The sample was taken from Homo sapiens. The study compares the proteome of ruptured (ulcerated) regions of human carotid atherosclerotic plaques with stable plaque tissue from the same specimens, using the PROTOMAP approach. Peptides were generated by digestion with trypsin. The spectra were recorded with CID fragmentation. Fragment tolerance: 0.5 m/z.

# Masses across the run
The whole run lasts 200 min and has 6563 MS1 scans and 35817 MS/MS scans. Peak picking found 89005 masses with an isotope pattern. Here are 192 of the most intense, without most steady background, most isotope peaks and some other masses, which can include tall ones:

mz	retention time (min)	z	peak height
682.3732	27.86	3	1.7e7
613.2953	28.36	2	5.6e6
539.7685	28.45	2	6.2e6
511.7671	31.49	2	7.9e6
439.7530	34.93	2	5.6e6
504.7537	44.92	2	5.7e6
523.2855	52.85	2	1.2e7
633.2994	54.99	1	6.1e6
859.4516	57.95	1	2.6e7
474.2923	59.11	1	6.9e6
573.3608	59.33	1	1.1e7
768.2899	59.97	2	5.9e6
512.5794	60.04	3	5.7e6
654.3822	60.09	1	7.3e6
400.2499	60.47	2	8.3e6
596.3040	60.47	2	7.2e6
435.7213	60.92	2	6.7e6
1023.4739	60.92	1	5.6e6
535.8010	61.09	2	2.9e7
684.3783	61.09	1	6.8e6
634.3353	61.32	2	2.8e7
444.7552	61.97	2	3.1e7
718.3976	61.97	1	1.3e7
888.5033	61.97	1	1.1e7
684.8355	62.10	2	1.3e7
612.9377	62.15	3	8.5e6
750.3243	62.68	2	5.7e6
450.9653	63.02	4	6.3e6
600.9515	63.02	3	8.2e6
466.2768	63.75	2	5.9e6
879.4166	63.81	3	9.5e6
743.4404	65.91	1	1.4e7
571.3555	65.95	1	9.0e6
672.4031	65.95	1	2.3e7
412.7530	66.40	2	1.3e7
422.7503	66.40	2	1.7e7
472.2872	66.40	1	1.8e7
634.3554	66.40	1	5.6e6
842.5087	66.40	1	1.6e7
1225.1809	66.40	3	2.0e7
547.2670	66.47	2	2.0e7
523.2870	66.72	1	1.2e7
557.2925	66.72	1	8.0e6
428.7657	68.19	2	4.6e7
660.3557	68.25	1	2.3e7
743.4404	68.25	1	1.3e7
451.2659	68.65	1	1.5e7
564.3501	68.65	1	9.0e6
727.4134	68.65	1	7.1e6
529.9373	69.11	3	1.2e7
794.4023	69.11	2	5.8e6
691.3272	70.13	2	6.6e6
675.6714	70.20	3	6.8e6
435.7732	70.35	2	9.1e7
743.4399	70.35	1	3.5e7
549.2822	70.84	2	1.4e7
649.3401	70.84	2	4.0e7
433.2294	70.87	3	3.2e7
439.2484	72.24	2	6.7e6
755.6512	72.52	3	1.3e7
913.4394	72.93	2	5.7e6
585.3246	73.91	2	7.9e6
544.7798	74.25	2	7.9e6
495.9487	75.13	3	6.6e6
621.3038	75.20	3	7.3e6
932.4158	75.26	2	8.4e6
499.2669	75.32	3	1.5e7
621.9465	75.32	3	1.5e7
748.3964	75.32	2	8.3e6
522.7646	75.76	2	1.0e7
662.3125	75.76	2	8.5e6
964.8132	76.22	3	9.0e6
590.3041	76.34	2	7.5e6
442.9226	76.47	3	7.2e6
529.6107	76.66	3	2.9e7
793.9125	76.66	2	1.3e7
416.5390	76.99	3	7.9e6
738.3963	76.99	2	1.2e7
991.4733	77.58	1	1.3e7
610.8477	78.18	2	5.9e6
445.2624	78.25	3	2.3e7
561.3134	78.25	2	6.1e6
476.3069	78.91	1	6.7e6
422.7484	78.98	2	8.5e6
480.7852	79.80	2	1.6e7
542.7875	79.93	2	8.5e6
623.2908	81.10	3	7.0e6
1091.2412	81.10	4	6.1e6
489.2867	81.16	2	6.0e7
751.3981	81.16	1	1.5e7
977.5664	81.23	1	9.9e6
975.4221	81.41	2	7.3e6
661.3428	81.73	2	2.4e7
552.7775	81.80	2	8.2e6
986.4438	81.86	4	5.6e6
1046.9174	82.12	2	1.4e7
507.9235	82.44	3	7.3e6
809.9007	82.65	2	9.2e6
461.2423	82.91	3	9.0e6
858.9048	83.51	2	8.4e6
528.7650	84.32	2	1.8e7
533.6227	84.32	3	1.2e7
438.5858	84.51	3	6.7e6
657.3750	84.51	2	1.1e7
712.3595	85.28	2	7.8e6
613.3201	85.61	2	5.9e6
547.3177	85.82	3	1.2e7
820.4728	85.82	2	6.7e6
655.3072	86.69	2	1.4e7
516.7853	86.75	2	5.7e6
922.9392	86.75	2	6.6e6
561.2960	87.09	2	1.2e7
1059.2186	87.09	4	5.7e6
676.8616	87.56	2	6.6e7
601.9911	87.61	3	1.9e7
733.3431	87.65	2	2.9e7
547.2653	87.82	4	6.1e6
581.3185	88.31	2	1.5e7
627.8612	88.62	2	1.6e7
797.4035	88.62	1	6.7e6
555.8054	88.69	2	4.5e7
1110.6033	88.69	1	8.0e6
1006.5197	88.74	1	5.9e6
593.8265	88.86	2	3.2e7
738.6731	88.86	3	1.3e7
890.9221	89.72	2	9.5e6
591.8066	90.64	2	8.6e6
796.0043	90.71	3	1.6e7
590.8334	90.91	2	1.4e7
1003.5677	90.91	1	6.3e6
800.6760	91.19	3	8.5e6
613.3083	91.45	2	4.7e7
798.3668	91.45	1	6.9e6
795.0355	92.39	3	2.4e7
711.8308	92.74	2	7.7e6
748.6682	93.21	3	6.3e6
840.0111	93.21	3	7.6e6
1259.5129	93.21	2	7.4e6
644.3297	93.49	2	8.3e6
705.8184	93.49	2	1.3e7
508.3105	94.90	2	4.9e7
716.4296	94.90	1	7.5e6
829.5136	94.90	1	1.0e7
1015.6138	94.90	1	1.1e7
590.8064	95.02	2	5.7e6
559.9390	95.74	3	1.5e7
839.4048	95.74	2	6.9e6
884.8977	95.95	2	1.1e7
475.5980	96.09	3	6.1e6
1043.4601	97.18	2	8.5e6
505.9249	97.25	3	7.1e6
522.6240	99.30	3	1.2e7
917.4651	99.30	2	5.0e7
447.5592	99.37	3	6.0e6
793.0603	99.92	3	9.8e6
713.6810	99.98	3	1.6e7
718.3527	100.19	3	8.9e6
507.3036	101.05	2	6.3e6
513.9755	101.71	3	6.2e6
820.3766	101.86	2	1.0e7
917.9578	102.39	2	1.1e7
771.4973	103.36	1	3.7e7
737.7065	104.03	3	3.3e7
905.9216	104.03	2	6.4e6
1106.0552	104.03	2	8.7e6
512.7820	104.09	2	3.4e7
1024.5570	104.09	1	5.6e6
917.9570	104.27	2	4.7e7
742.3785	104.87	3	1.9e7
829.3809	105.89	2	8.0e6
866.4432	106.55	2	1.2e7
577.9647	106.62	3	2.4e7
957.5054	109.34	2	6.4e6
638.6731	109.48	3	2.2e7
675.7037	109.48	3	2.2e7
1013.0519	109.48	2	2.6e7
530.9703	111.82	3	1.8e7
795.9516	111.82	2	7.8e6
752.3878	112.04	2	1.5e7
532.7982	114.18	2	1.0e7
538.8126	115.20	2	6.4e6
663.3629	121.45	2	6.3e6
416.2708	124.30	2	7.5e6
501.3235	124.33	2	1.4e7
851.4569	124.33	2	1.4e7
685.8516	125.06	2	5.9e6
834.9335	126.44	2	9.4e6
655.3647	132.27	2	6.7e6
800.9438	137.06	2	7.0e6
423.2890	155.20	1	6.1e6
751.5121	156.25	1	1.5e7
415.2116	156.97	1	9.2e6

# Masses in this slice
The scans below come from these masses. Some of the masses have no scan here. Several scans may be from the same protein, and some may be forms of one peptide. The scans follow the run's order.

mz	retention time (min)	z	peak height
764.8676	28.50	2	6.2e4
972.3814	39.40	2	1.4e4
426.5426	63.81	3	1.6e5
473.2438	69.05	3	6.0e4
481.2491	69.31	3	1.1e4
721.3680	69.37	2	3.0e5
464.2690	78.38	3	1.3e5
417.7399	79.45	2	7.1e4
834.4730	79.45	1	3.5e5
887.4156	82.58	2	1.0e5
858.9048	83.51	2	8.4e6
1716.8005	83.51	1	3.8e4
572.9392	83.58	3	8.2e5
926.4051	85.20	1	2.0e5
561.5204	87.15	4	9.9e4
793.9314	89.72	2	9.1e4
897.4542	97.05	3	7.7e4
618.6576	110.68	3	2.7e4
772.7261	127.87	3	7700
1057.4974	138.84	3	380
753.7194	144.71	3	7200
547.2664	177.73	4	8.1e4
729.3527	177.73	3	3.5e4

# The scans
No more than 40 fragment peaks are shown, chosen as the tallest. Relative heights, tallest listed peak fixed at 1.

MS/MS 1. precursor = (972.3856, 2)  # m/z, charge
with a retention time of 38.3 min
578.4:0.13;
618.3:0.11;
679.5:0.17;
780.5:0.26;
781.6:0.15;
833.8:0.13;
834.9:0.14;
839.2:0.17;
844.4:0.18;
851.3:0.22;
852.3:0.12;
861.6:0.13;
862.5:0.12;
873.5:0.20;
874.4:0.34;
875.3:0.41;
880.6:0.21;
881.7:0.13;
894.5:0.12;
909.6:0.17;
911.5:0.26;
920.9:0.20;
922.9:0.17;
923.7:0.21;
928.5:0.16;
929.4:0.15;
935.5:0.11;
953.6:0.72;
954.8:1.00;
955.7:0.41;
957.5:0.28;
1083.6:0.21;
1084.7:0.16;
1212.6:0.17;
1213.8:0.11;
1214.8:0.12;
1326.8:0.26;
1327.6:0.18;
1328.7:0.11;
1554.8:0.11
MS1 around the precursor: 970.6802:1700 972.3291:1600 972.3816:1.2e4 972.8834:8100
Potential peptides:
1. TC[Carbamidomethyl]QDINEC[Carbamidomethyl]E[Methyl]TTNEC[Carbamidomethyl]R - 80%
2. TC[Carbamidomethyl]QDINE[Methyl]C[Carbamidomethyl]ETTNEC[Carbamidomethyl]R - 10%
Same sequence; the site is what is uncertain.
Explained peaks, assuming the first:
578.4:0.13 <y4+>;
618.3:0.11 <b5+>;
679.5:0.17 <y5+>;
780.5:0.26 <y6+>;
781.6:0.15 <y6+ isotope>;
833.8:0.13 <?>;
834.9:0.14 <?>;
839.2:0.17 <?>;
844.4:0.18 <b7-NH3+>;
851.3:0.22 <?>;
852.3:0.12 <?>;
861.6:0.13 <b7+>;
862.5:0.12 <?>;
873.5:0.20 <?>;
874.4:0.34 <?>;
875.3:0.41 <?>;
880.6:0.21 <?>;
881.7:0.13 <?>;
894.5:0.12 <?>;
909.6:0.17 <?>;
911.5:0.26 <?>;
920.9:0.20 <?>;
922.9:0.17 <?>;
923.7:0.21 <y7+>;
928.5:0.16 <?>;
929.4:0.15 <?>;
935.5:0.11 <?>;
953.6:0.72 <?>;
954.8:1.00 <?>;
955.7:0.41 <?>;
957.5:0.28 <?>;
1083.6:0.21 <y8+>;
1084.7:0.16 <y8+ isotope>;
1212.6:0.17 <y9+>;
1213.8:0.11 <y9+ isotope>;
1214.8:0.12 <?>;
1326.8:0.26 <y10+>;
1327.6:0.18 <y10+ isotope>;
1328.7:0.11 <?>;
1554.8:0.11 <y12+>

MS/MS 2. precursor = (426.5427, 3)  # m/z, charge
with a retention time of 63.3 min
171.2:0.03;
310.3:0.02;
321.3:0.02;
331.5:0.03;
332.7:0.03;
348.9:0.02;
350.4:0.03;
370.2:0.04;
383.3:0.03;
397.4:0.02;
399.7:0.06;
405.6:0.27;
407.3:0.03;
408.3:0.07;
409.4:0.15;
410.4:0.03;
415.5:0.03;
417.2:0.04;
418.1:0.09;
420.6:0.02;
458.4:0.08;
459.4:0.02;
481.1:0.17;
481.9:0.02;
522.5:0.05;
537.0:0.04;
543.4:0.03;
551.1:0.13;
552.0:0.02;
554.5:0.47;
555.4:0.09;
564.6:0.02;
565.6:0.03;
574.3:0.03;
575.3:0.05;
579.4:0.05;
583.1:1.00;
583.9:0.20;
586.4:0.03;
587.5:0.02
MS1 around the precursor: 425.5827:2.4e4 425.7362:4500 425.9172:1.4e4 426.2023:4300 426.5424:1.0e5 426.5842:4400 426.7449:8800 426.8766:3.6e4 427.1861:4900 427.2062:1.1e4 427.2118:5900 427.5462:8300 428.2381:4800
Potential peptides:
1. LGM[Oxidation]FNIQHC[Propionamide]K - 70%
Explained peaks:
171.2:0.03 <b2+>;
310.3:0.02 <?>;
321.3:0.02 <y2+>;
331.5:0.03 <?>;
332.7:0.03 <?>;
348.9:0.02 <?>;
350.4:0.03 <y5++>;
370.2:0.04 <?>;
383.3:0.03 <?>;
397.4:0.02 <?>;
399.7:0.06 <?>;
405.6:0.27 <?>;
407.3:0.03 <?>;
408.3:0.07 <?>;
409.4:0.15 <?>;
410.4:0.03 <?>;
415.5:0.03 <?>;
417.2:0.04 <?>;
418.1:0.09 <?>;
420.6:0.02 <?>;
458.4:0.08 <y3+>;
459.4:0.02 <y3+ isotope>;
481.1:0.17 <y7++>;
481.9:0.02 <?>;
522.5:0.05 <?>;
537.0:0.04 <?>;
543.4:0.03 <?>;
551.1:0.13 <?>;
552.0:0.02 <?>;
554.5:0.47 <y8++>;
555.4:0.09 <?>;
564.6:0.02 <?>;
565.6:0.03 <?>;
574.3:0.03 <?>;
575.3:0.05 <?>;
579.4:0.05 <b5+>;
583.1:1.00 <y9++>;
583.9:0.20 <?>;
586.4:0.03 <y4+>;
587.5:0.02 <?>

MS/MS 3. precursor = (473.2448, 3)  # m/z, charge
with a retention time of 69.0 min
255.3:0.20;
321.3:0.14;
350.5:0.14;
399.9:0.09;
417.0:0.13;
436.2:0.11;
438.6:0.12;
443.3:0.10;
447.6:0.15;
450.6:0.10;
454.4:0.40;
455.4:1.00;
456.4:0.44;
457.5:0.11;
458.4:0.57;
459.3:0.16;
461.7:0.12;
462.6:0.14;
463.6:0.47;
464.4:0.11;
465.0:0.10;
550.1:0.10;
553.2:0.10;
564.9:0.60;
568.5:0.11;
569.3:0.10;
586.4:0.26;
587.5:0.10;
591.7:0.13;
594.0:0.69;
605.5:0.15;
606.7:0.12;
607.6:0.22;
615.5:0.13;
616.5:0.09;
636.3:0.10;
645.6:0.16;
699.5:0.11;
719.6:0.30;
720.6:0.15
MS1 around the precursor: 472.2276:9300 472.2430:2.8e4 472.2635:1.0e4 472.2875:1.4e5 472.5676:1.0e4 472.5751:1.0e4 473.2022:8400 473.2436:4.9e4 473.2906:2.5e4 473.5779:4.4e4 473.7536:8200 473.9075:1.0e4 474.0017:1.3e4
Potential peptides:
1. RLGMFNIQHC[Propionamide]K - 90%
Explained peaks:
255.3:0.20 <?>;
321.3:0.14 <y2+>;
350.5:0.14 <y5++>;
399.9:0.09 <?>;
417.0:0.13 <b7++>;
436.2:0.11 <?>;
438.6:0.12 <?>;
443.3:0.10 <?>;
447.6:0.15 <?>;
450.6:0.10 <?>;
454.4:0.40 <?>;
455.4:1.00 <?>;
456.4:0.44 <?>;
457.5:0.11 <?>;
458.4:0.57 <y3+ or b4+>;
459.3:0.16 <?>;
461.7:0.12 <?>;
462.6:0.14 <?>;
463.6:0.47 <?>;
464.4:0.11 <?>;
465.0:0.10 <?>;
550.1:0.10 <?>;
553.2:0.10 <?>;
564.9:0.60 <?>;
568.5:0.11 <?>;
569.3:0.10 <?>;
586.4:0.26 <y4+>;
587.5:0.10 <?>;
591.7:0.13 <?>;
594.0:0.69 <?>;
605.5:0.15 <b5+>;
606.7:0.12 <?>;
607.6:0.22 <?>;
615.5:0.13 <?>;
616.5:0.09 <?>;
636.3:0.10 <?>;
645.6:0.16 <?>;
699.5:0.11 <y5+>;
719.6:0.30 <b6+>;
720.6:0.15 <b6+ isotope>

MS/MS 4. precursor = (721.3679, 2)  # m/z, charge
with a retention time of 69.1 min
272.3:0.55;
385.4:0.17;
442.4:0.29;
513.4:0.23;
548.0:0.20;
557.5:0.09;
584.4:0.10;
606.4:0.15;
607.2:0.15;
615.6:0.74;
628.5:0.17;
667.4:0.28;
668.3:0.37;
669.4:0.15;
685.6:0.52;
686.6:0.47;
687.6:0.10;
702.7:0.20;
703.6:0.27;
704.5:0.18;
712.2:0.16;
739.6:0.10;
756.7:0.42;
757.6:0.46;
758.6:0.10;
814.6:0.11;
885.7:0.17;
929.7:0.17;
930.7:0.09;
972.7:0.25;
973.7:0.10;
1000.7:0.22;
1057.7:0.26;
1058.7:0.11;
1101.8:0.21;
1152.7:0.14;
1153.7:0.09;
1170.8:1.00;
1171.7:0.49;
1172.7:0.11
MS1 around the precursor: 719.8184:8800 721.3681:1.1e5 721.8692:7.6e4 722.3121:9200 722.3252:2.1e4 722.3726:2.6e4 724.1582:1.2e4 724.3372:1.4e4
Potential peptides:
1. VIQESEAGDAGLPR - 99%
Explained peaks:
272.3:0.55 <y2+>;
385.4:0.17 <y3+>;
442.4:0.29 <y4+>;
513.4:0.23 <y5+>;
548.0:0.20 <?>;
557.5:0.09 <b5+>;
584.4:0.10 <?>;
606.4:0.15 <?>;
607.2:0.15 <?>;
615.6:0.74 <y12++>;
628.5:0.17 <y6+>;
667.4:0.28 <?>;
668.3:0.37 <?>;
669.4:0.15 <?>;
685.6:0.52 <y7+>;
686.6:0.47 <?>;
687.6:0.10 <?>;
702.7:0.20 <?>;
703.6:0.27 <?>;
704.5:0.18 <?>;
712.2:0.16 <?>;
739.6:0.10 <b7-H2O+ or y8-NH3+>;
756.7:0.42 <y8+>;
757.6:0.46 <b7+>;
758.6:0.10 <b7+ isotope>;
814.6:0.11 <b8+>;
885.7:0.17 <y9+>;
929.7:0.17 <b9+>;
930.7:0.09 <b9+ isotope>;
972.7:0.25 <y10+>;
973.7:0.10 <y10+ isotope>;
1000.7:0.22 <b10+>;
1057.7:0.26 <b11+>;
1058.7:0.11 <b11+ isotope>;
1101.8:0.21 <y11+>;
1152.7:0.14 <b12-H2O+>;
1153.7:0.09 <?>;
1170.8:1.00 <b12+>;
1171.7:0.49 <b12+ isotope>;
1172.7:0.11 <?>

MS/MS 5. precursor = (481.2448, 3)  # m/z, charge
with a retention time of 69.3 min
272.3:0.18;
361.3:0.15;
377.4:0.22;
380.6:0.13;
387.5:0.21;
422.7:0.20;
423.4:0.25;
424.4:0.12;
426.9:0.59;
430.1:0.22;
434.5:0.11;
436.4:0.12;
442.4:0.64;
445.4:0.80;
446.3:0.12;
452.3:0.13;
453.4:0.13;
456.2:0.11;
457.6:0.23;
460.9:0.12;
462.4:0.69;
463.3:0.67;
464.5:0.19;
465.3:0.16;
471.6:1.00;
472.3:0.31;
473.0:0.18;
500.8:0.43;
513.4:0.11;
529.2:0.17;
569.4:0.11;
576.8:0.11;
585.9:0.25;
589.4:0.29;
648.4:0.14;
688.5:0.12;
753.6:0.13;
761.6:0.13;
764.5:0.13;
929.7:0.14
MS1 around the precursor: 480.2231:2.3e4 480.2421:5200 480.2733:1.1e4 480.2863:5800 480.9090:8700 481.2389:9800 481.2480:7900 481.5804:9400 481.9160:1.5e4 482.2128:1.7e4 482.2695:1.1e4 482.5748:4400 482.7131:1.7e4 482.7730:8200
Same neutral mass as scan 4, at another charge and at about the same time. Recurring here: scan 4's b9+, y2+, y4+ and y5+.
Potential peptides:
1. VIQESEAGDAGLPR - 60%
Explained peaks:
272.3:0.18 <y2+>;
361.3:0.15 <?>;
377.4:0.22 <?>;
380.6:0.13 <?>;
387.5:0.21 <?>;
422.7:0.20 <?>;
423.4:0.25 <?>;
424.4:0.12 <?>;
426.9:0.59 <?>;
430.1:0.22 <?>;
434.5:0.11 <?>;
436.4:0.12 <?>;
442.4:0.64 <y4+>;
445.4:0.80 <?>;
446.3:0.12 <?>;
452.3:0.13 <b4-H2O+>;
453.4:0.13 <b4-NH3+>;
456.2:0.11 <?>;
457.6:0.23 <?>;
460.9:0.12 <?>;
462.4:0.69 <?>;
463.3:0.67 <?>;
464.5:0.19 <?>;
465.3:0.16 <?>;
471.6:1.00 <?>;
472.3:0.31 <?>;
473.0:0.18 <?>;
500.8:0.43 <b10++>;
513.4:0.11 <y5+>;
529.2:0.17 <b11++ or a5+>;
569.4:0.11 <?>;
576.8:0.11 <?>;
585.9:0.25 <b12++>;
589.4:0.29 <?>;
648.4:0.14 <?>;
688.5:0.12 <?>;
753.6:0.13 <?>;
761.6:0.13 <?>;
764.5:0.13 <?>;
929.7:0.14 <b9+>

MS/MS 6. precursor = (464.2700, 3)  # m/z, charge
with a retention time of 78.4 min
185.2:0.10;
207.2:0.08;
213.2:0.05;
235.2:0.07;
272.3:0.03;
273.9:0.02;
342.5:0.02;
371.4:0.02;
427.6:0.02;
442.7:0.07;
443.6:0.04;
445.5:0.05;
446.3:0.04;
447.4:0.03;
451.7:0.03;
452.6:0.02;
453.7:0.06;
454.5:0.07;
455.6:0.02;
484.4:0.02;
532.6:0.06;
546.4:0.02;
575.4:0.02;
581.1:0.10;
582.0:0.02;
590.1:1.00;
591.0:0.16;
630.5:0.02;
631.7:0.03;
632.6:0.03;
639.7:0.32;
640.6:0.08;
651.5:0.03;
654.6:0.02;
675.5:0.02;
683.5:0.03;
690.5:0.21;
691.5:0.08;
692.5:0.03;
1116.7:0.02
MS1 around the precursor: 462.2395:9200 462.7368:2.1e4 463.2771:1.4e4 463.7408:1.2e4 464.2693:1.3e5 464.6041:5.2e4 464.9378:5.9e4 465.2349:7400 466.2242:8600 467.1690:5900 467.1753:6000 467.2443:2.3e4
Potential peptides:
1. LVDKFLED[Carbamidomethyl]VKK - 50%
2. LVDKFLEDVK[Carbamidomethyl]K - 10%
3. LVDKFLE[Carbamidomethyl]DVKK - 10%
Same sequence; the site is what is uncertain.
Explained peaks, assuming the first:
185.2:0.10 <a2+>;
207.2:0.08 <?>;
213.2:0.05 <b2+>;
235.2:0.07 <?>;
272.3:0.03 <?>;
273.9:0.02 <?>;
342.5:0.02 <?>;
371.4:0.02 <?>;
427.6:0.02 <?>;
442.7:0.07 <?>;
443.6:0.04 <?>;
445.5:0.05 <?>;
446.3:0.04 <?>;
447.4:0.03 <?>;
451.7:0.03 <?>;
452.6:0.02 <?>;
453.7:0.06 <?>;
454.5:0.07 <?>;
455.6:0.02 <?>;
484.4:0.02 <?>;
532.6:0.06 <y8++>;
546.4:0.02 <y4+>;
575.4:0.02 <?>;
581.1:0.10 <y9-H2O++>;
582.0:0.02 <?>;
590.1:1.00 <y9++>;
591.0:0.16 <?>;
630.5:0.02 <y10-H2O++>;
631.7:0.03 <?>;
632.6:0.03 <?>;
639.7:0.32 <y10++>;
640.6:0.08 <?>;
651.5:0.03 <?>;
654.6:0.02 <?>;
675.5:0.02 <y5+>;
683.5:0.03 <?>;
690.5:0.21 <?>;
691.5:0.08 <?>;
692.5:0.03 <?>;
1116.7:0.02 <b9+>

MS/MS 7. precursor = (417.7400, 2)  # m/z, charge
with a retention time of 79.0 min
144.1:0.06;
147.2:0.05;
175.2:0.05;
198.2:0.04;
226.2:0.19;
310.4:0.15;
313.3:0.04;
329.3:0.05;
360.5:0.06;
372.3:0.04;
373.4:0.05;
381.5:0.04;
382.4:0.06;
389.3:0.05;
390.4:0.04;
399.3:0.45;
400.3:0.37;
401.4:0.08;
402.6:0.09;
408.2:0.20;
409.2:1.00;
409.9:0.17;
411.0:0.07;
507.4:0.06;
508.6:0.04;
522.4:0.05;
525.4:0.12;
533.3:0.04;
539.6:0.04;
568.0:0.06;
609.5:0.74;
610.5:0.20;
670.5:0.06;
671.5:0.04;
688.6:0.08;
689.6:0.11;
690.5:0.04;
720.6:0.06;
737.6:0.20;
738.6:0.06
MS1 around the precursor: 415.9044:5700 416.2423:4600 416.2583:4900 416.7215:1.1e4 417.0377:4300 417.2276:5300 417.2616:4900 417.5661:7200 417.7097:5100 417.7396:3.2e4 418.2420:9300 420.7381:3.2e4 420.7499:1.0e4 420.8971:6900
Potential peptides:
1. PQSIVYK - 99%
Explained peaks:
144.1:0.06 <?>;
147.2:0.05 <y1+>;
175.2:0.05 <?>;
198.2:0.04 <a2+>;
226.2:0.19 <b2+>;
310.4:0.15 <y2+>;
313.3:0.04 <b3+>;
329.3:0.05 <?>;
360.5:0.06 <?>;
372.3:0.04 <?>;
373.4:0.05 <?>;
381.5:0.04 <?>;
382.4:0.06 <?>;
389.3:0.05 <?>;
390.4:0.04 <?>;
399.3:0.45 <?>;
400.3:0.37 <?>;
401.4:0.08 <?>;
402.6:0.09 <?>;
408.2:0.20 <?>;
409.2:1.00 <?>;
409.9:0.17 <?>;
411.0:0.07 <?>;
507.4:0.06 <b5-H2O+>;
508.6:0.04 <?>;
522.4:0.05 <y4+>;
525.4:0.12 <b5+>;
533.3:0.04 <?>;
539.6:0.04 <?>;
568.0:0.06 <?>;
609.5:0.74 <y5+>;
610.5:0.20 <y5+ isotope>;
670.5:0.06 <b6-H2O+>;
671.5:0.04 <?>;
688.6:0.08 <b6+>;
689.6:0.11 <?>;
690.5:0.04 <?>;
720.6:0.06 <y6-NH3+>;
737.6:0.20 <y6+>;
738.6:0.06 <y6+ isotope>

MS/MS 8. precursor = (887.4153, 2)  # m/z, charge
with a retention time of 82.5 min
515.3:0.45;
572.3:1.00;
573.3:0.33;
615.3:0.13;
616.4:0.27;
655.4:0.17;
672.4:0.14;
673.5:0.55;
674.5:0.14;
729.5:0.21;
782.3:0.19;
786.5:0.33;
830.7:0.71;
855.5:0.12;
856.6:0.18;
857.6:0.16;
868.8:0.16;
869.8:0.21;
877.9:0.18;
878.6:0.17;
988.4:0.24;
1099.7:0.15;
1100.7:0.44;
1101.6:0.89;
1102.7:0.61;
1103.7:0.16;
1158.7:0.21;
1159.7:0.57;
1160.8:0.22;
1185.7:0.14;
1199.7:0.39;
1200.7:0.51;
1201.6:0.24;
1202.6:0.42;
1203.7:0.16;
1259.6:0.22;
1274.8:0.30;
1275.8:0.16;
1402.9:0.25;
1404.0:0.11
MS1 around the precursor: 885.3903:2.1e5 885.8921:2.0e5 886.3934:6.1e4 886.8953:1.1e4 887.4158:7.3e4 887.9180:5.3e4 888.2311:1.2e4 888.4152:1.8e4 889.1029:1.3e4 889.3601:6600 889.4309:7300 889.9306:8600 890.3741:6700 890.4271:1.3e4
Potential peptides:
1. NPC[Carbamidomethyl]QDPYILTPE[Carbamidomethyl]NR - 70%
Explained peaks:
515.3:0.45 <?>;
572.3:1.00 <y4+>;
573.3:0.33 <y4+ isotope>;
615.3:0.13 <b5+>;
616.4:0.27 <?>;
655.4:0.17 <y5-H2O+>;
672.4:0.14 <?>;
673.5:0.55 <y5+>;
674.5:0.14 <y5+ isotope>;
729.5:0.21 <?>;
782.3:0.19 <y12++>;
786.5:0.33 <y6+>;
830.7:0.71 <y13++>;
855.5:0.12 <?>;
856.6:0.18 <?>;
857.6:0.16 <?>;
868.8:0.16 <?>;
869.8:0.21 <?>;
877.9:0.18 <?>;
878.6:0.17 <precursor-H2O++>;
988.4:0.24 <b8+>;
1099.7:0.15 <?>;
1100.7:0.44 <?>;
1101.6:0.89 <b9+>;
1102.7:0.61 <b9+ isotope>;
1103.7:0.16 <?>;
1158.7:0.21 <?>;
1159.7:0.57 <y9+>;
1160.8:0.22 <y9+ isotope>;
1185.7:0.14 <b10-NH3+>;
1199.7:0.39 <?>;
1200.7:0.51 <?>;
1201.6:0.24 <?>;
1202.6:0.42 <b10+>;
1203.7:0.16 <b10+ isotope>;
1259.6:0.22 <?>;
1274.8:0.30 <y10+>;
1275.8:0.16 <y10+ isotope>;
1402.9:0.25 <y11+>;
1404.0:0.11 <y11+ isotope>

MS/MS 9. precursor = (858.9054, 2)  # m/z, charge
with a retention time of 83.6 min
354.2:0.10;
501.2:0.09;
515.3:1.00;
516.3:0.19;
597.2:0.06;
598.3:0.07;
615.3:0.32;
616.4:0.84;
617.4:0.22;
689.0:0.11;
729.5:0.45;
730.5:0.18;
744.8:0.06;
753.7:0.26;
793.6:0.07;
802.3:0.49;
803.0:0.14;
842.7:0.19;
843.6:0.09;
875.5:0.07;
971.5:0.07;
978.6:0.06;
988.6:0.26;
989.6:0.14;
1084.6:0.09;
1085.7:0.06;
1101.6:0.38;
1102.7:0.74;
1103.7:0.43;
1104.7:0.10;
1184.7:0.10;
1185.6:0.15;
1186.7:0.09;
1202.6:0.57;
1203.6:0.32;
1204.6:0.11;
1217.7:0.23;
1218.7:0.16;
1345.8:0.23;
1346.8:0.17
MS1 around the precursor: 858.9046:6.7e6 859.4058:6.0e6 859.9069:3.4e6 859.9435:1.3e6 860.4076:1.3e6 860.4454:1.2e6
Potential peptides:
1. NPC[Carbamidomethyl]QDPYILTPENR - 99%
Explained peaks:
354.2:0.10 <b3-H2O+>;
501.2:0.09 <?>;
515.3:1.00 <y4+>;
516.3:0.19 <y4+ isotope>;
597.2:0.06 <b5-H2O+>;
598.3:0.07 <b5-NH3+>;
615.3:0.32 <b5+>;
616.4:0.84 <y5+>;
617.4:0.22 <y5+ isotope>;
689.0:0.11 <?>;
729.5:0.45 <y6+>;
730.5:0.18 <y6+ isotope>;
744.8:0.06 <?>;
753.7:0.26 <y12++>;
793.6:0.07 <?>;
802.3:0.49 <y13++>;
803.0:0.14 <?>;
842.7:0.19 <y7+>;
843.6:0.09 <y7+ isotope>;
875.5:0.07 <b7+>;
971.5:0.07 <b8-NH3+>;
978.6:0.06 <?>;
988.6:0.26 <b8+ or y8-NH3+>;
989.6:0.14 <?>;
1084.6:0.09 <y9-H2O+ or b9-NH3+>;
1085.7:0.06 <?>;
1101.6:0.38 <b9+>;
1102.7:0.74 <y9+>;
1103.7:0.43 <y9+ isotope>;
1104.7:0.10 <?>;
1184.7:0.10 <b10-H2O+>;
1185.6:0.15 <b10-NH3+>;
1186.7:0.09 <b10-NH3+ isotope>;
1202.6:0.57 <b10+>;
1203.6:0.32 <b10+ isotope>;
1204.6:0.11 <?>;
1217.7:0.23 <y10+>;
1218.7:0.16 <y10+ isotope>;
1345.8:0.23 <y11+>;
1346.8:0.17 <y11+ isotope>

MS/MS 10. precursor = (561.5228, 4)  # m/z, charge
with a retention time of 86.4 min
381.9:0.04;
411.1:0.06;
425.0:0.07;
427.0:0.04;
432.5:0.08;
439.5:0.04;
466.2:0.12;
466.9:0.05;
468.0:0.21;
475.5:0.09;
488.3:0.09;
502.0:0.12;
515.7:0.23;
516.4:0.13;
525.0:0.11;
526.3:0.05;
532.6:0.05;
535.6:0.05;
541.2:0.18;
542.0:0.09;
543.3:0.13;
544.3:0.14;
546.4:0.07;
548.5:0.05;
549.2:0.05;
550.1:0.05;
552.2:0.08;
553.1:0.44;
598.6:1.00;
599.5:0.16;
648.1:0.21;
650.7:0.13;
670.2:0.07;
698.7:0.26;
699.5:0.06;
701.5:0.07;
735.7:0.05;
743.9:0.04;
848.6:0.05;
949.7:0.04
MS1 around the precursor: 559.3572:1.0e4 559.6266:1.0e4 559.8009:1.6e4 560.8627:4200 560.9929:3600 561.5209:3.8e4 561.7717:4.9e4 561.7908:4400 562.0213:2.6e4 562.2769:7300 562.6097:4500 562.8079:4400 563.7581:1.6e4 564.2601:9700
Potential peptides:
1. LYHSEAFTVNFGDTEE[Carbamidomethyl]AKK - 30%
2. LYHSEAFTVNFGDTE[Carbamidomethyl]EAKK - 20%
3. LYHSEAFTVNFGDTEEAK[Carbamidomethyl]K - 15%
4. LYHSEAFTVNFGD[Carbamidomethyl]TEEAKK - 10%
Same sequence; the site is what is uncertain.
Explained peaks, assuming the first:
381.9:0.04 <?>;
411.1:0.06 <?>;
425.0:0.07 <?>;
427.0:0.04 <?>;
432.5:0.08 <?>;
439.5:0.04 <?>;
466.2:0.12 <y12+++ or b8-H2O++>;
466.9:0.05 <?>;
468.0:0.21 <y8++>;
475.5:0.09 <b8++>;
488.3:0.09 <?>;
502.0:0.12 <?>;
515.7:0.23 <?>;
516.4:0.13 <?>;
525.0:0.11 <b9++>;
526.3:0.05 <?>;
532.6:0.05 <?>;
535.6:0.05 <?>;
541.2:0.18 <y9++>;
542.0:0.09 <?>;
543.3:0.13 <?>;
544.3:0.14 <?>;
546.4:0.07 <?>;
548.5:0.05 <?>;
549.2:0.05 <?>;
550.1:0.05 <?>;
552.2:0.08 <?>;
553.1:0.44 <?>;
598.6:1.00 <y10++>;
599.5:0.16 <?>;
648.1:0.21 <y11++>;
650.7:0.13 <?>;
670.2:0.07 <?>;
698.7:0.26 <y12++>;
699.5:0.06 <?>;
701.5:0.07 <b6+>;
735.7:0.05 <?>;
743.9:0.04 <?>;
848.6:0.05 <?>;
949.7:0.04 <?>

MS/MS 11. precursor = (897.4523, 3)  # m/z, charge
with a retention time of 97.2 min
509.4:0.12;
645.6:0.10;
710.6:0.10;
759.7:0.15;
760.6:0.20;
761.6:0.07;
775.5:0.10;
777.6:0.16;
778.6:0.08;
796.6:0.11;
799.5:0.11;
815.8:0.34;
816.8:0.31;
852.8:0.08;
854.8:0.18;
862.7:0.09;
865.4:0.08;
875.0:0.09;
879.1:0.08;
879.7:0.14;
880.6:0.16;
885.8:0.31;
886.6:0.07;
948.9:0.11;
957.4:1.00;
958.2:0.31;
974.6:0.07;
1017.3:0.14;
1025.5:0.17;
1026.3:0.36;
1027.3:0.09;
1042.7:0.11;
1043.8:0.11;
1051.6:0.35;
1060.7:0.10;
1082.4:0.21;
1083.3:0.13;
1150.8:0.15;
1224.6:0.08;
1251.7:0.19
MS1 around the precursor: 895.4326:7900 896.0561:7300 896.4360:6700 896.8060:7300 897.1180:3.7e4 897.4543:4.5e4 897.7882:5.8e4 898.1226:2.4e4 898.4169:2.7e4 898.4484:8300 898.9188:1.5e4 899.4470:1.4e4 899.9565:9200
Potential peptides:
1. EIGNLLHPSVPISN[Deamidated]DEDVDNKVER - 65%
2. EIGNLLHPSVPISNDEDVDN[Deamidated]KVER - 10%
Same sequence; the site is what is uncertain.
Explained peaks, assuming the first:
509.4:0.12 <b5-H2O+>;
645.6:0.10 <y5+>;
710.6:0.10 <?>;
759.7:0.15 <?>;
760.6:0.20 <y6+>;
761.6:0.07 <y6+ isotope>;
775.5:0.10 <?>;
777.6:0.16 <?>;
778.6:0.08 <?>;
796.6:0.11 <b22+++>;
799.5:0.11 <?>;
815.8:0.34 <y14++>;
816.8:0.31 <?>;
852.8:0.08 <?>;
854.8:0.18 <y23+++>;
862.7:0.09 <?>;
865.4:0.08 <y15++>;
875.0:0.09 <?>;
879.1:0.08 <?>;
879.7:0.14 <?>;
880.6:0.16 <?>;
885.8:0.31 <?>;
886.6:0.07 <?>;
948.9:0.11 <?>;
957.4:1.00 <y17++>;
958.2:0.31 <?>;
974.6:0.07 <y8+>;
1017.3:0.14 <?>;
1025.5:0.17 <?>;
1026.3:0.36 <y18++>;
1027.3:0.09 <?>;
1042.7:0.11 <?>;
1043.8:0.11 <?>;
1051.6:0.35 <?>;
1060.7:0.10 <b10+>;
1082.4:0.21 <y19++>;
1083.3:0.13 <?>;
1150.8:0.15 <?>;
1224.6:0.08 <y22++>;
1251.7:0.19 <?>

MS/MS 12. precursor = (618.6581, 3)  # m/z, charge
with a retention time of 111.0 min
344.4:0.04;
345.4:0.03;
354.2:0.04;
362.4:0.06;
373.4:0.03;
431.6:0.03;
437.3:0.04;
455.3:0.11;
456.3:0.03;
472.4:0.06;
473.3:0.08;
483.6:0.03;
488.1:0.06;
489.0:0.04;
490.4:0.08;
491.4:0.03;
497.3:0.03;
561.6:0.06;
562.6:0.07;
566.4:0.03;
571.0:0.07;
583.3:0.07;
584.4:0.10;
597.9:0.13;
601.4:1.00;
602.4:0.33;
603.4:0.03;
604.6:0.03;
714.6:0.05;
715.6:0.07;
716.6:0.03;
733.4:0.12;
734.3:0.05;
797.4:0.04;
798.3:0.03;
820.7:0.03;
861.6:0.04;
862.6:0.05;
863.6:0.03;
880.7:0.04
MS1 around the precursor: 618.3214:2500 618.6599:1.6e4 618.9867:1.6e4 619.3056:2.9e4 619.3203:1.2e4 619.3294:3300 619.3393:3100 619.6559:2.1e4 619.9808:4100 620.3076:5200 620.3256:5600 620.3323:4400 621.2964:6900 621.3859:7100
Potential peptides:
1. FNKPFVFLM[Oxidation]IE[Dehydrated]QNTK - 55%
2. FNKPFVFLM[Oxidation]IEQNT[Dehydrated]K - 35%
Same sequence; the site is what is uncertain.
Explained peaks, assuming the first:
344.4:0.04 <y3-H2O+>;
345.4:0.03 <?>;
354.2:0.04 <?>;
362.4:0.06 <?>;
373.4:0.03 <b3-NH3+>;
431.6:0.03 <?>;
437.3:0.04 <?>;
455.3:0.11 <?>;
456.3:0.03 <?>;
472.4:0.06 <y4-H2O+>;
473.3:0.08 <?>;
483.6:0.03 <?>;
488.1:0.06 <y8++>;
489.0:0.04 <?>;
490.4:0.08 <y4+>;
491.4:0.03 <y4+ isotope>;
497.3:0.03 <?>;
561.6:0.06 <y9++>;
562.6:0.07 <?>;
566.4:0.03 <?>;
571.0:0.07 <b9++>;
583.3:0.07 <?>;
584.4:0.10 <y5-NH3+>;
597.9:0.13 <?>;
601.4:1.00 <y5+>;
602.4:0.33 <y5+ isotope>;
603.4:0.03 <?>;
604.6:0.03 <?>;
714.6:0.05 <y6+>;
715.6:0.07 <b6-H2O+>;
716.6:0.03 <?>;
733.4:0.12 <?>;
734.3:0.05 <?>;
797.4:0.04 <?>;
798.3:0.03 <?>;
820.7:0.03 <?>;
861.6:0.04 <y7+>;
862.6:0.05 <b7-H2O+>;
863.6:0.03 <?>;
880.7:0.04 <b7+>

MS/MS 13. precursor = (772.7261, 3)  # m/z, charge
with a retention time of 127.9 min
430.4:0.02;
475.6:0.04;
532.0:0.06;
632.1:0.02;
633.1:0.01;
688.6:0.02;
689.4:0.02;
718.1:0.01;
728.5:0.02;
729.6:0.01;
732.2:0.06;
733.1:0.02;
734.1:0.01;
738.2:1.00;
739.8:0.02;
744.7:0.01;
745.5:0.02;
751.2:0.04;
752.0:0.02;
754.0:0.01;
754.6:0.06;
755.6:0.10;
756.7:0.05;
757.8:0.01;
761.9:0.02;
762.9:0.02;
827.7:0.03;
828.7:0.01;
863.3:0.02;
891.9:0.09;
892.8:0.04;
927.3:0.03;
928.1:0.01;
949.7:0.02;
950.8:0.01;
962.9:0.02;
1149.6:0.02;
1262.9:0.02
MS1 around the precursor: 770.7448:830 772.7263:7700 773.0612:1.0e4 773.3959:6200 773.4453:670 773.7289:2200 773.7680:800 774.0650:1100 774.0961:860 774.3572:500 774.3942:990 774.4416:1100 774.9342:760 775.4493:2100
Potential peptides:
1. GTEAAGAMFLEAIPMSIPPE[Carbamidomethyl]VK - 30%
Explained peaks:
430.4:0.02 <?>;
475.6:0.04 <b10++>;
532.0:0.06 <?>;
632.1:0.02 <b13++>;
633.1:0.01 <?>;
688.6:0.02 <?>;
689.4:0.02 <?>;
718.1:0.01 <?>;
728.5:0.02 <?>;
729.6:0.01 <?>;
732.2:0.06 <y13-H2O++>;
733.1:0.02 <?>;
734.1:0.01 <?>;
738.2:1.00 <?>;
739.8:0.02 <y6+>;
744.7:0.01 <?>;
745.5:0.02 <?>;
751.2:0.04 <?>;
752.0:0.02 <?>;
754.0:0.01 <?>;
754.6:0.06 <?>;
755.6:0.10 <?>;
756.7:0.05 <?>;
757.8:0.01 <?>;
761.9:0.02 <?>;
762.9:0.02 <?>;
827.7:0.03 <?>;
828.7:0.01 <?>;
863.3:0.02 <?>;
891.9:0.09 <?>;
892.8:0.04 <?>;
927.3:0.03 <?>;
928.1:0.01 <?>;
949.7:0.02 <?>;
950.8:0.01 <?>;
962.9:0.02 <?>;
1149.6:0.02 <?>;
1262.9:0.02 <?>

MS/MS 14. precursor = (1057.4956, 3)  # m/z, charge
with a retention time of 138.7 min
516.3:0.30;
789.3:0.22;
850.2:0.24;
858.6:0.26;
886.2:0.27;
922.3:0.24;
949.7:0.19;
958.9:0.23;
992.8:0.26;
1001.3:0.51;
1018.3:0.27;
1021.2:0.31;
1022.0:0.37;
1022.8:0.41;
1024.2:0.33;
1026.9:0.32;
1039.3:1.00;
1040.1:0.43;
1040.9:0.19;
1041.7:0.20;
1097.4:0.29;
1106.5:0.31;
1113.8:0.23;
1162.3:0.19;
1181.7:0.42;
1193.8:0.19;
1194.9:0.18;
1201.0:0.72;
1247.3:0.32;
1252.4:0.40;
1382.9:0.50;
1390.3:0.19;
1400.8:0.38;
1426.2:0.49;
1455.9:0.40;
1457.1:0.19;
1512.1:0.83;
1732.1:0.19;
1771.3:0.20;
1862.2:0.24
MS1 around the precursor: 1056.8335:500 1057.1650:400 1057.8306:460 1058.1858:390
Potential peptides:
1. ETTGSESDGGDSSSTKSEGAN[Deamidated]GTVATAAIQPKK as its M+1 isotope - 45%
2. ETTGSESDGGDSSSTKSEGANGTVATAAIQPKK as its M+2 isotope - 10%
3. ETTGSESDGGDSSSTKSEGANGTVATAAIQ[Deamidated]PKK as its M+1 isotope - 5%
Deamidation and a 13C precursor both add about 1 Da.
Explained peaks, assuming the first:
516.3:0.30 <?>;
789.3:0.22 <b8-H2O+>;
850.2:0.24 <?>;
858.6:0.26 <?>;
886.2:0.27 <y18++>;
922.3:0.24 <?>;
949.7:0.19 <?>;
958.9:0.23 <?>;
992.8:0.26 <?>;
1001.3:0.51 <?>;
1018.3:0.27 <b11-H2O+>;
1021.2:0.31 <?>;
1022.0:0.37 <b22++>;
1022.8:0.41 <?>;
1024.2:0.33 <y21++>;
1026.9:0.32 <?>;
1039.3:1.00 <?>;
1040.1:0.43 <?>;
1040.9:0.19 <?>;
1041.7:0.20 <?>;
1097.4:0.29 <?>;
1106.5:0.31 <?>;
1113.8:0.23 <b24-NH3++>;
1162.3:0.19 <?>;
1181.7:0.42 <?>;
1193.8:0.19 <?>;
1194.9:0.18 <?>;
1201.0:0.72 <?>;
1247.3:0.32 <?>;
1252.4:0.40 <?>;
1382.9:0.50 <?>;
1390.3:0.19 <?>;
1400.8:0.38 <?>;
1426.2:0.49 <?>;
1455.9:0.40 <?>;
1457.1:0.19 <?>;
1512.1:0.83 <b32++>;
1732.1:0.19 <?>;
1771.3:0.20 <?>;
1862.2:0.24 <?>

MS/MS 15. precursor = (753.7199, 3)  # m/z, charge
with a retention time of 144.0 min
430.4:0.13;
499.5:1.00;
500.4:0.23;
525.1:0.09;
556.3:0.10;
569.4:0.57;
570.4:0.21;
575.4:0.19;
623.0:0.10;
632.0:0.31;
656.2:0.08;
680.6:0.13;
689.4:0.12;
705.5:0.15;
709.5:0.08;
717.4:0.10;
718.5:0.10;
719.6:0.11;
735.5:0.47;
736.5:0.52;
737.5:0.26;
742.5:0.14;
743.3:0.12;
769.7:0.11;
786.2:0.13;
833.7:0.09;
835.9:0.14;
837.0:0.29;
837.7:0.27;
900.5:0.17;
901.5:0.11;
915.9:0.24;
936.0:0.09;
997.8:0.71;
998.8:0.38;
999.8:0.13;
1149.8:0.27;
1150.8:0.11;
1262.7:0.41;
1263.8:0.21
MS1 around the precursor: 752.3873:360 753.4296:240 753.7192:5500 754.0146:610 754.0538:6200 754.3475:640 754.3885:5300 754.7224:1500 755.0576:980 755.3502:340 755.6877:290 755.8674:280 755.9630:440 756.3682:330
Potential peptides:
1. GTEAAGAMFLEAIPMSIPPEVK - 90%
Explained peaks:
430.4:0.13 <b5+>;
499.5:1.00 <y9++>;
500.4:0.23 <?>;
525.1:0.09 <?>;
556.3:0.10 <?>;
569.4:0.57 <y5+>;
570.4:0.21 <y5+ isotope>;
575.4:0.19 <b12++>;
623.0:0.10 <b13-H2O++>;
632.0:0.31 <b13++>;
656.2:0.08 <y12++>;
680.6:0.13 <b14++>;
689.4:0.12 <b8+>;
705.5:0.15 <?>;
709.5:0.08 <?>;
717.4:0.10 <?>;
718.5:0.10 <?>;
719.6:0.11 <?>;
735.5:0.47 <?>;
736.5:0.52 <?>;
737.5:0.26 <?>;
742.5:0.14 <?>;
743.3:0.12 <?>;
769.7:0.11 <y7+>;
786.2:0.13 <y14++>;
833.7:0.09 <?>;
835.9:0.14 <?>;
837.0:0.29 <b17-H2O++>;
837.7:0.27 <?>;
900.5:0.17 <y8+>;
901.5:0.11 <y8+ isotope>;
915.9:0.24 <y17++>;
936.0:0.09 <?>;
997.8:0.71 <y9+>;
998.8:0.38 <y9+ isotope>;
999.8:0.13 <?>;
1149.8:0.27 <b12+>;
1150.8:0.11 <b12+ isotope>;
1262.7:0.41 <b13+>;
1263.8:0.21 <b13+ isotope>

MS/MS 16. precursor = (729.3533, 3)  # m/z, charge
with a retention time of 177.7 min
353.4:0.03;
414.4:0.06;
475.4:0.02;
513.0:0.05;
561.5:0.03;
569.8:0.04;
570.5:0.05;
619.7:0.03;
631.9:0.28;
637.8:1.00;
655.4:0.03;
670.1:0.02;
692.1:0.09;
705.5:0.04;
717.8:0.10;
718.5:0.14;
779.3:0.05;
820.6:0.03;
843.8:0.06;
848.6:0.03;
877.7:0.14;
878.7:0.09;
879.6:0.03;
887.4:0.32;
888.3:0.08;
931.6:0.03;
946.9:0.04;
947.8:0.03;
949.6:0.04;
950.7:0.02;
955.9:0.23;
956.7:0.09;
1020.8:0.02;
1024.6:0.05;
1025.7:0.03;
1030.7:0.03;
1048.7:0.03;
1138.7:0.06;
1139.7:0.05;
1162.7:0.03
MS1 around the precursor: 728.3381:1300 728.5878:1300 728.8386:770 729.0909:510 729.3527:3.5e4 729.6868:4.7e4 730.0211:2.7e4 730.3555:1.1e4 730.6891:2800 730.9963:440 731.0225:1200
Potential peptides:
1. LYHSEAFTVNFGDTEEAKK - 99%
Explained peaks:
353.4:0.03 <y6++>;
414.4:0.06 <b3+>;
475.4:0.02 <y4+>;
513.0:0.05 <y9++>;
561.5:0.03 <?>;
569.8:0.04 <y10++>;
570.5:0.05 <?>;
619.7:0.03 <y11++>;
631.9:0.28 <?>;
637.8:1.00 <y17+++>;
655.4:0.03 <b11++>;
670.1:0.02 <y12++>;
692.1:0.09 <y18+++>;
705.5:0.04 <y6+>;
717.8:0.10 <?>;
718.5:0.14 <?>;
779.3:0.05 <y14++>;
820.6:0.03 <y7+>;
843.8:0.06 <?>;
848.6:0.03 <b7+>;
877.7:0.14 <y8+>;
878.7:0.09 <y8+ isotope>;
879.6:0.03 <?>;
887.4:0.32 <y16++>;
888.3:0.08 <?>;
931.6:0.03 <b8-H2O+>;
946.9:0.04 <?>;
947.8:0.03 <?>;
949.6:0.04 <b8+>;
950.7:0.02 <b8+ isotope>;
955.9:0.23 <y17++>;
956.7:0.09 <?>;
1020.8:0.02 <?>;
1024.6:0.05 <y9+>;
1025.7:0.03 <y9+ isotope>;
1030.7:0.03 <b9-H2O+>;
1048.7:0.03 <b9+>;
1138.7:0.06 <y10+>;
1139.7:0.05 <y10+ isotope>;
1162.7:0.03 <b10+>

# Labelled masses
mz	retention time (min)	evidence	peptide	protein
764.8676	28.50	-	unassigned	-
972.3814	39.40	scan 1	TC[Carbamidomethyl]QDINEC[Carbamidomethyl]E[Methyl]TTNEC[Carbamidomethyl]R (site uncertain)	EFEMP1
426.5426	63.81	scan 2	LGM[Oxidation]FNIQHC[Propionamide]K (uncertain)	SERPINA1, if the peptide is right
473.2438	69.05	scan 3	RLGMFNIQHC[Propionamide]K	SERPINA1
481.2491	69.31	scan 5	VIQESEAGDAGLPR (uncertain)	SYNPO2, if the peptide is right
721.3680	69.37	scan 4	VIQESEAGDAGLPR	SYNPO2
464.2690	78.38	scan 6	LVDKFLED[Carbamidomethyl]VKK (uncertain)	SERPINA1, if the peptide is right
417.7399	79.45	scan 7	PQSIVYK	EFEMP1
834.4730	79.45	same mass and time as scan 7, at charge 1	PQSIVYK	EFEMP1
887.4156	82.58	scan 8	NPC[Carbamidomethyl]QDPYILTPE[Carbamidomethyl]NR (uncertain)	EFEMP1, if the peptide is right
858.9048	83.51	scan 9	NPC[Carbamidomethyl]QDPYILTPENR	EFEMP1
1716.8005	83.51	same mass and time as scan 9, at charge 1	NPC[Carbamidomethyl]QDPYILTPENR	EFEMP1
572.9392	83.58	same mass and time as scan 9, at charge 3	NPC[Carbamidomethyl]QDPYILTPENR	EFEMP1
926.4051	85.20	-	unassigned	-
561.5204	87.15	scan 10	LYHSEAFTVNFGDTEE[Carbamidomethyl]AKK (only a guess)	SERPINA1, if the peptide is right
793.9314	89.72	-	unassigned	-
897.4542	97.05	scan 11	EIGNLLHPSVPISN[Deamidated]DEDVDNKVER (uncertain)	SARS1, if the peptide is right
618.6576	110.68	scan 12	FNKPFVFLM[Oxidation]IE[Dehydrated]QNTK (site uncertain)	SERPINA1
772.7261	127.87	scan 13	GTEAAGAMFLEAIPMSIPPE[Carbamidomethyl]VK (only a guess)	SERPINA1, if the peptide is right
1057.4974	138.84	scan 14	ETTGSESDGGDSSSTKSEGAN[Deamidated]GTVATAAIQPKK as its M+1 isotope (only a guess)	SH3KBP1, if the peptide is right
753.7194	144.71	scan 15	GTEAAGAMFLEAIPMSIPPEVK	SERPINA1
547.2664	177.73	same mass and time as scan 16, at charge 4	LYHSEAFTVNFGDTEEAKK	SERPINA1
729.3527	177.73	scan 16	LYHSEAFTVNFGDTEEAKK	SERPINA1

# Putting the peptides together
- Scans 1, 7 and 9: 3 peptides of EGF-containing fibulin-like extracellular matrix protein 1 (EFEMP1, Q12805). These scans cover residues 331-345, 363-376 and 390-396 of its 493 residues. Scan 8 may belong here too.
- Scans 3, 12, 15 and 16: 4 peptides of Alpha-1-antitrypsin (SERPINA1, P01009). These scans cover residues 161-179, 247-257 and 368-404 of its 418 residues. Scans 2, 6, 10 and 13 may belong here too.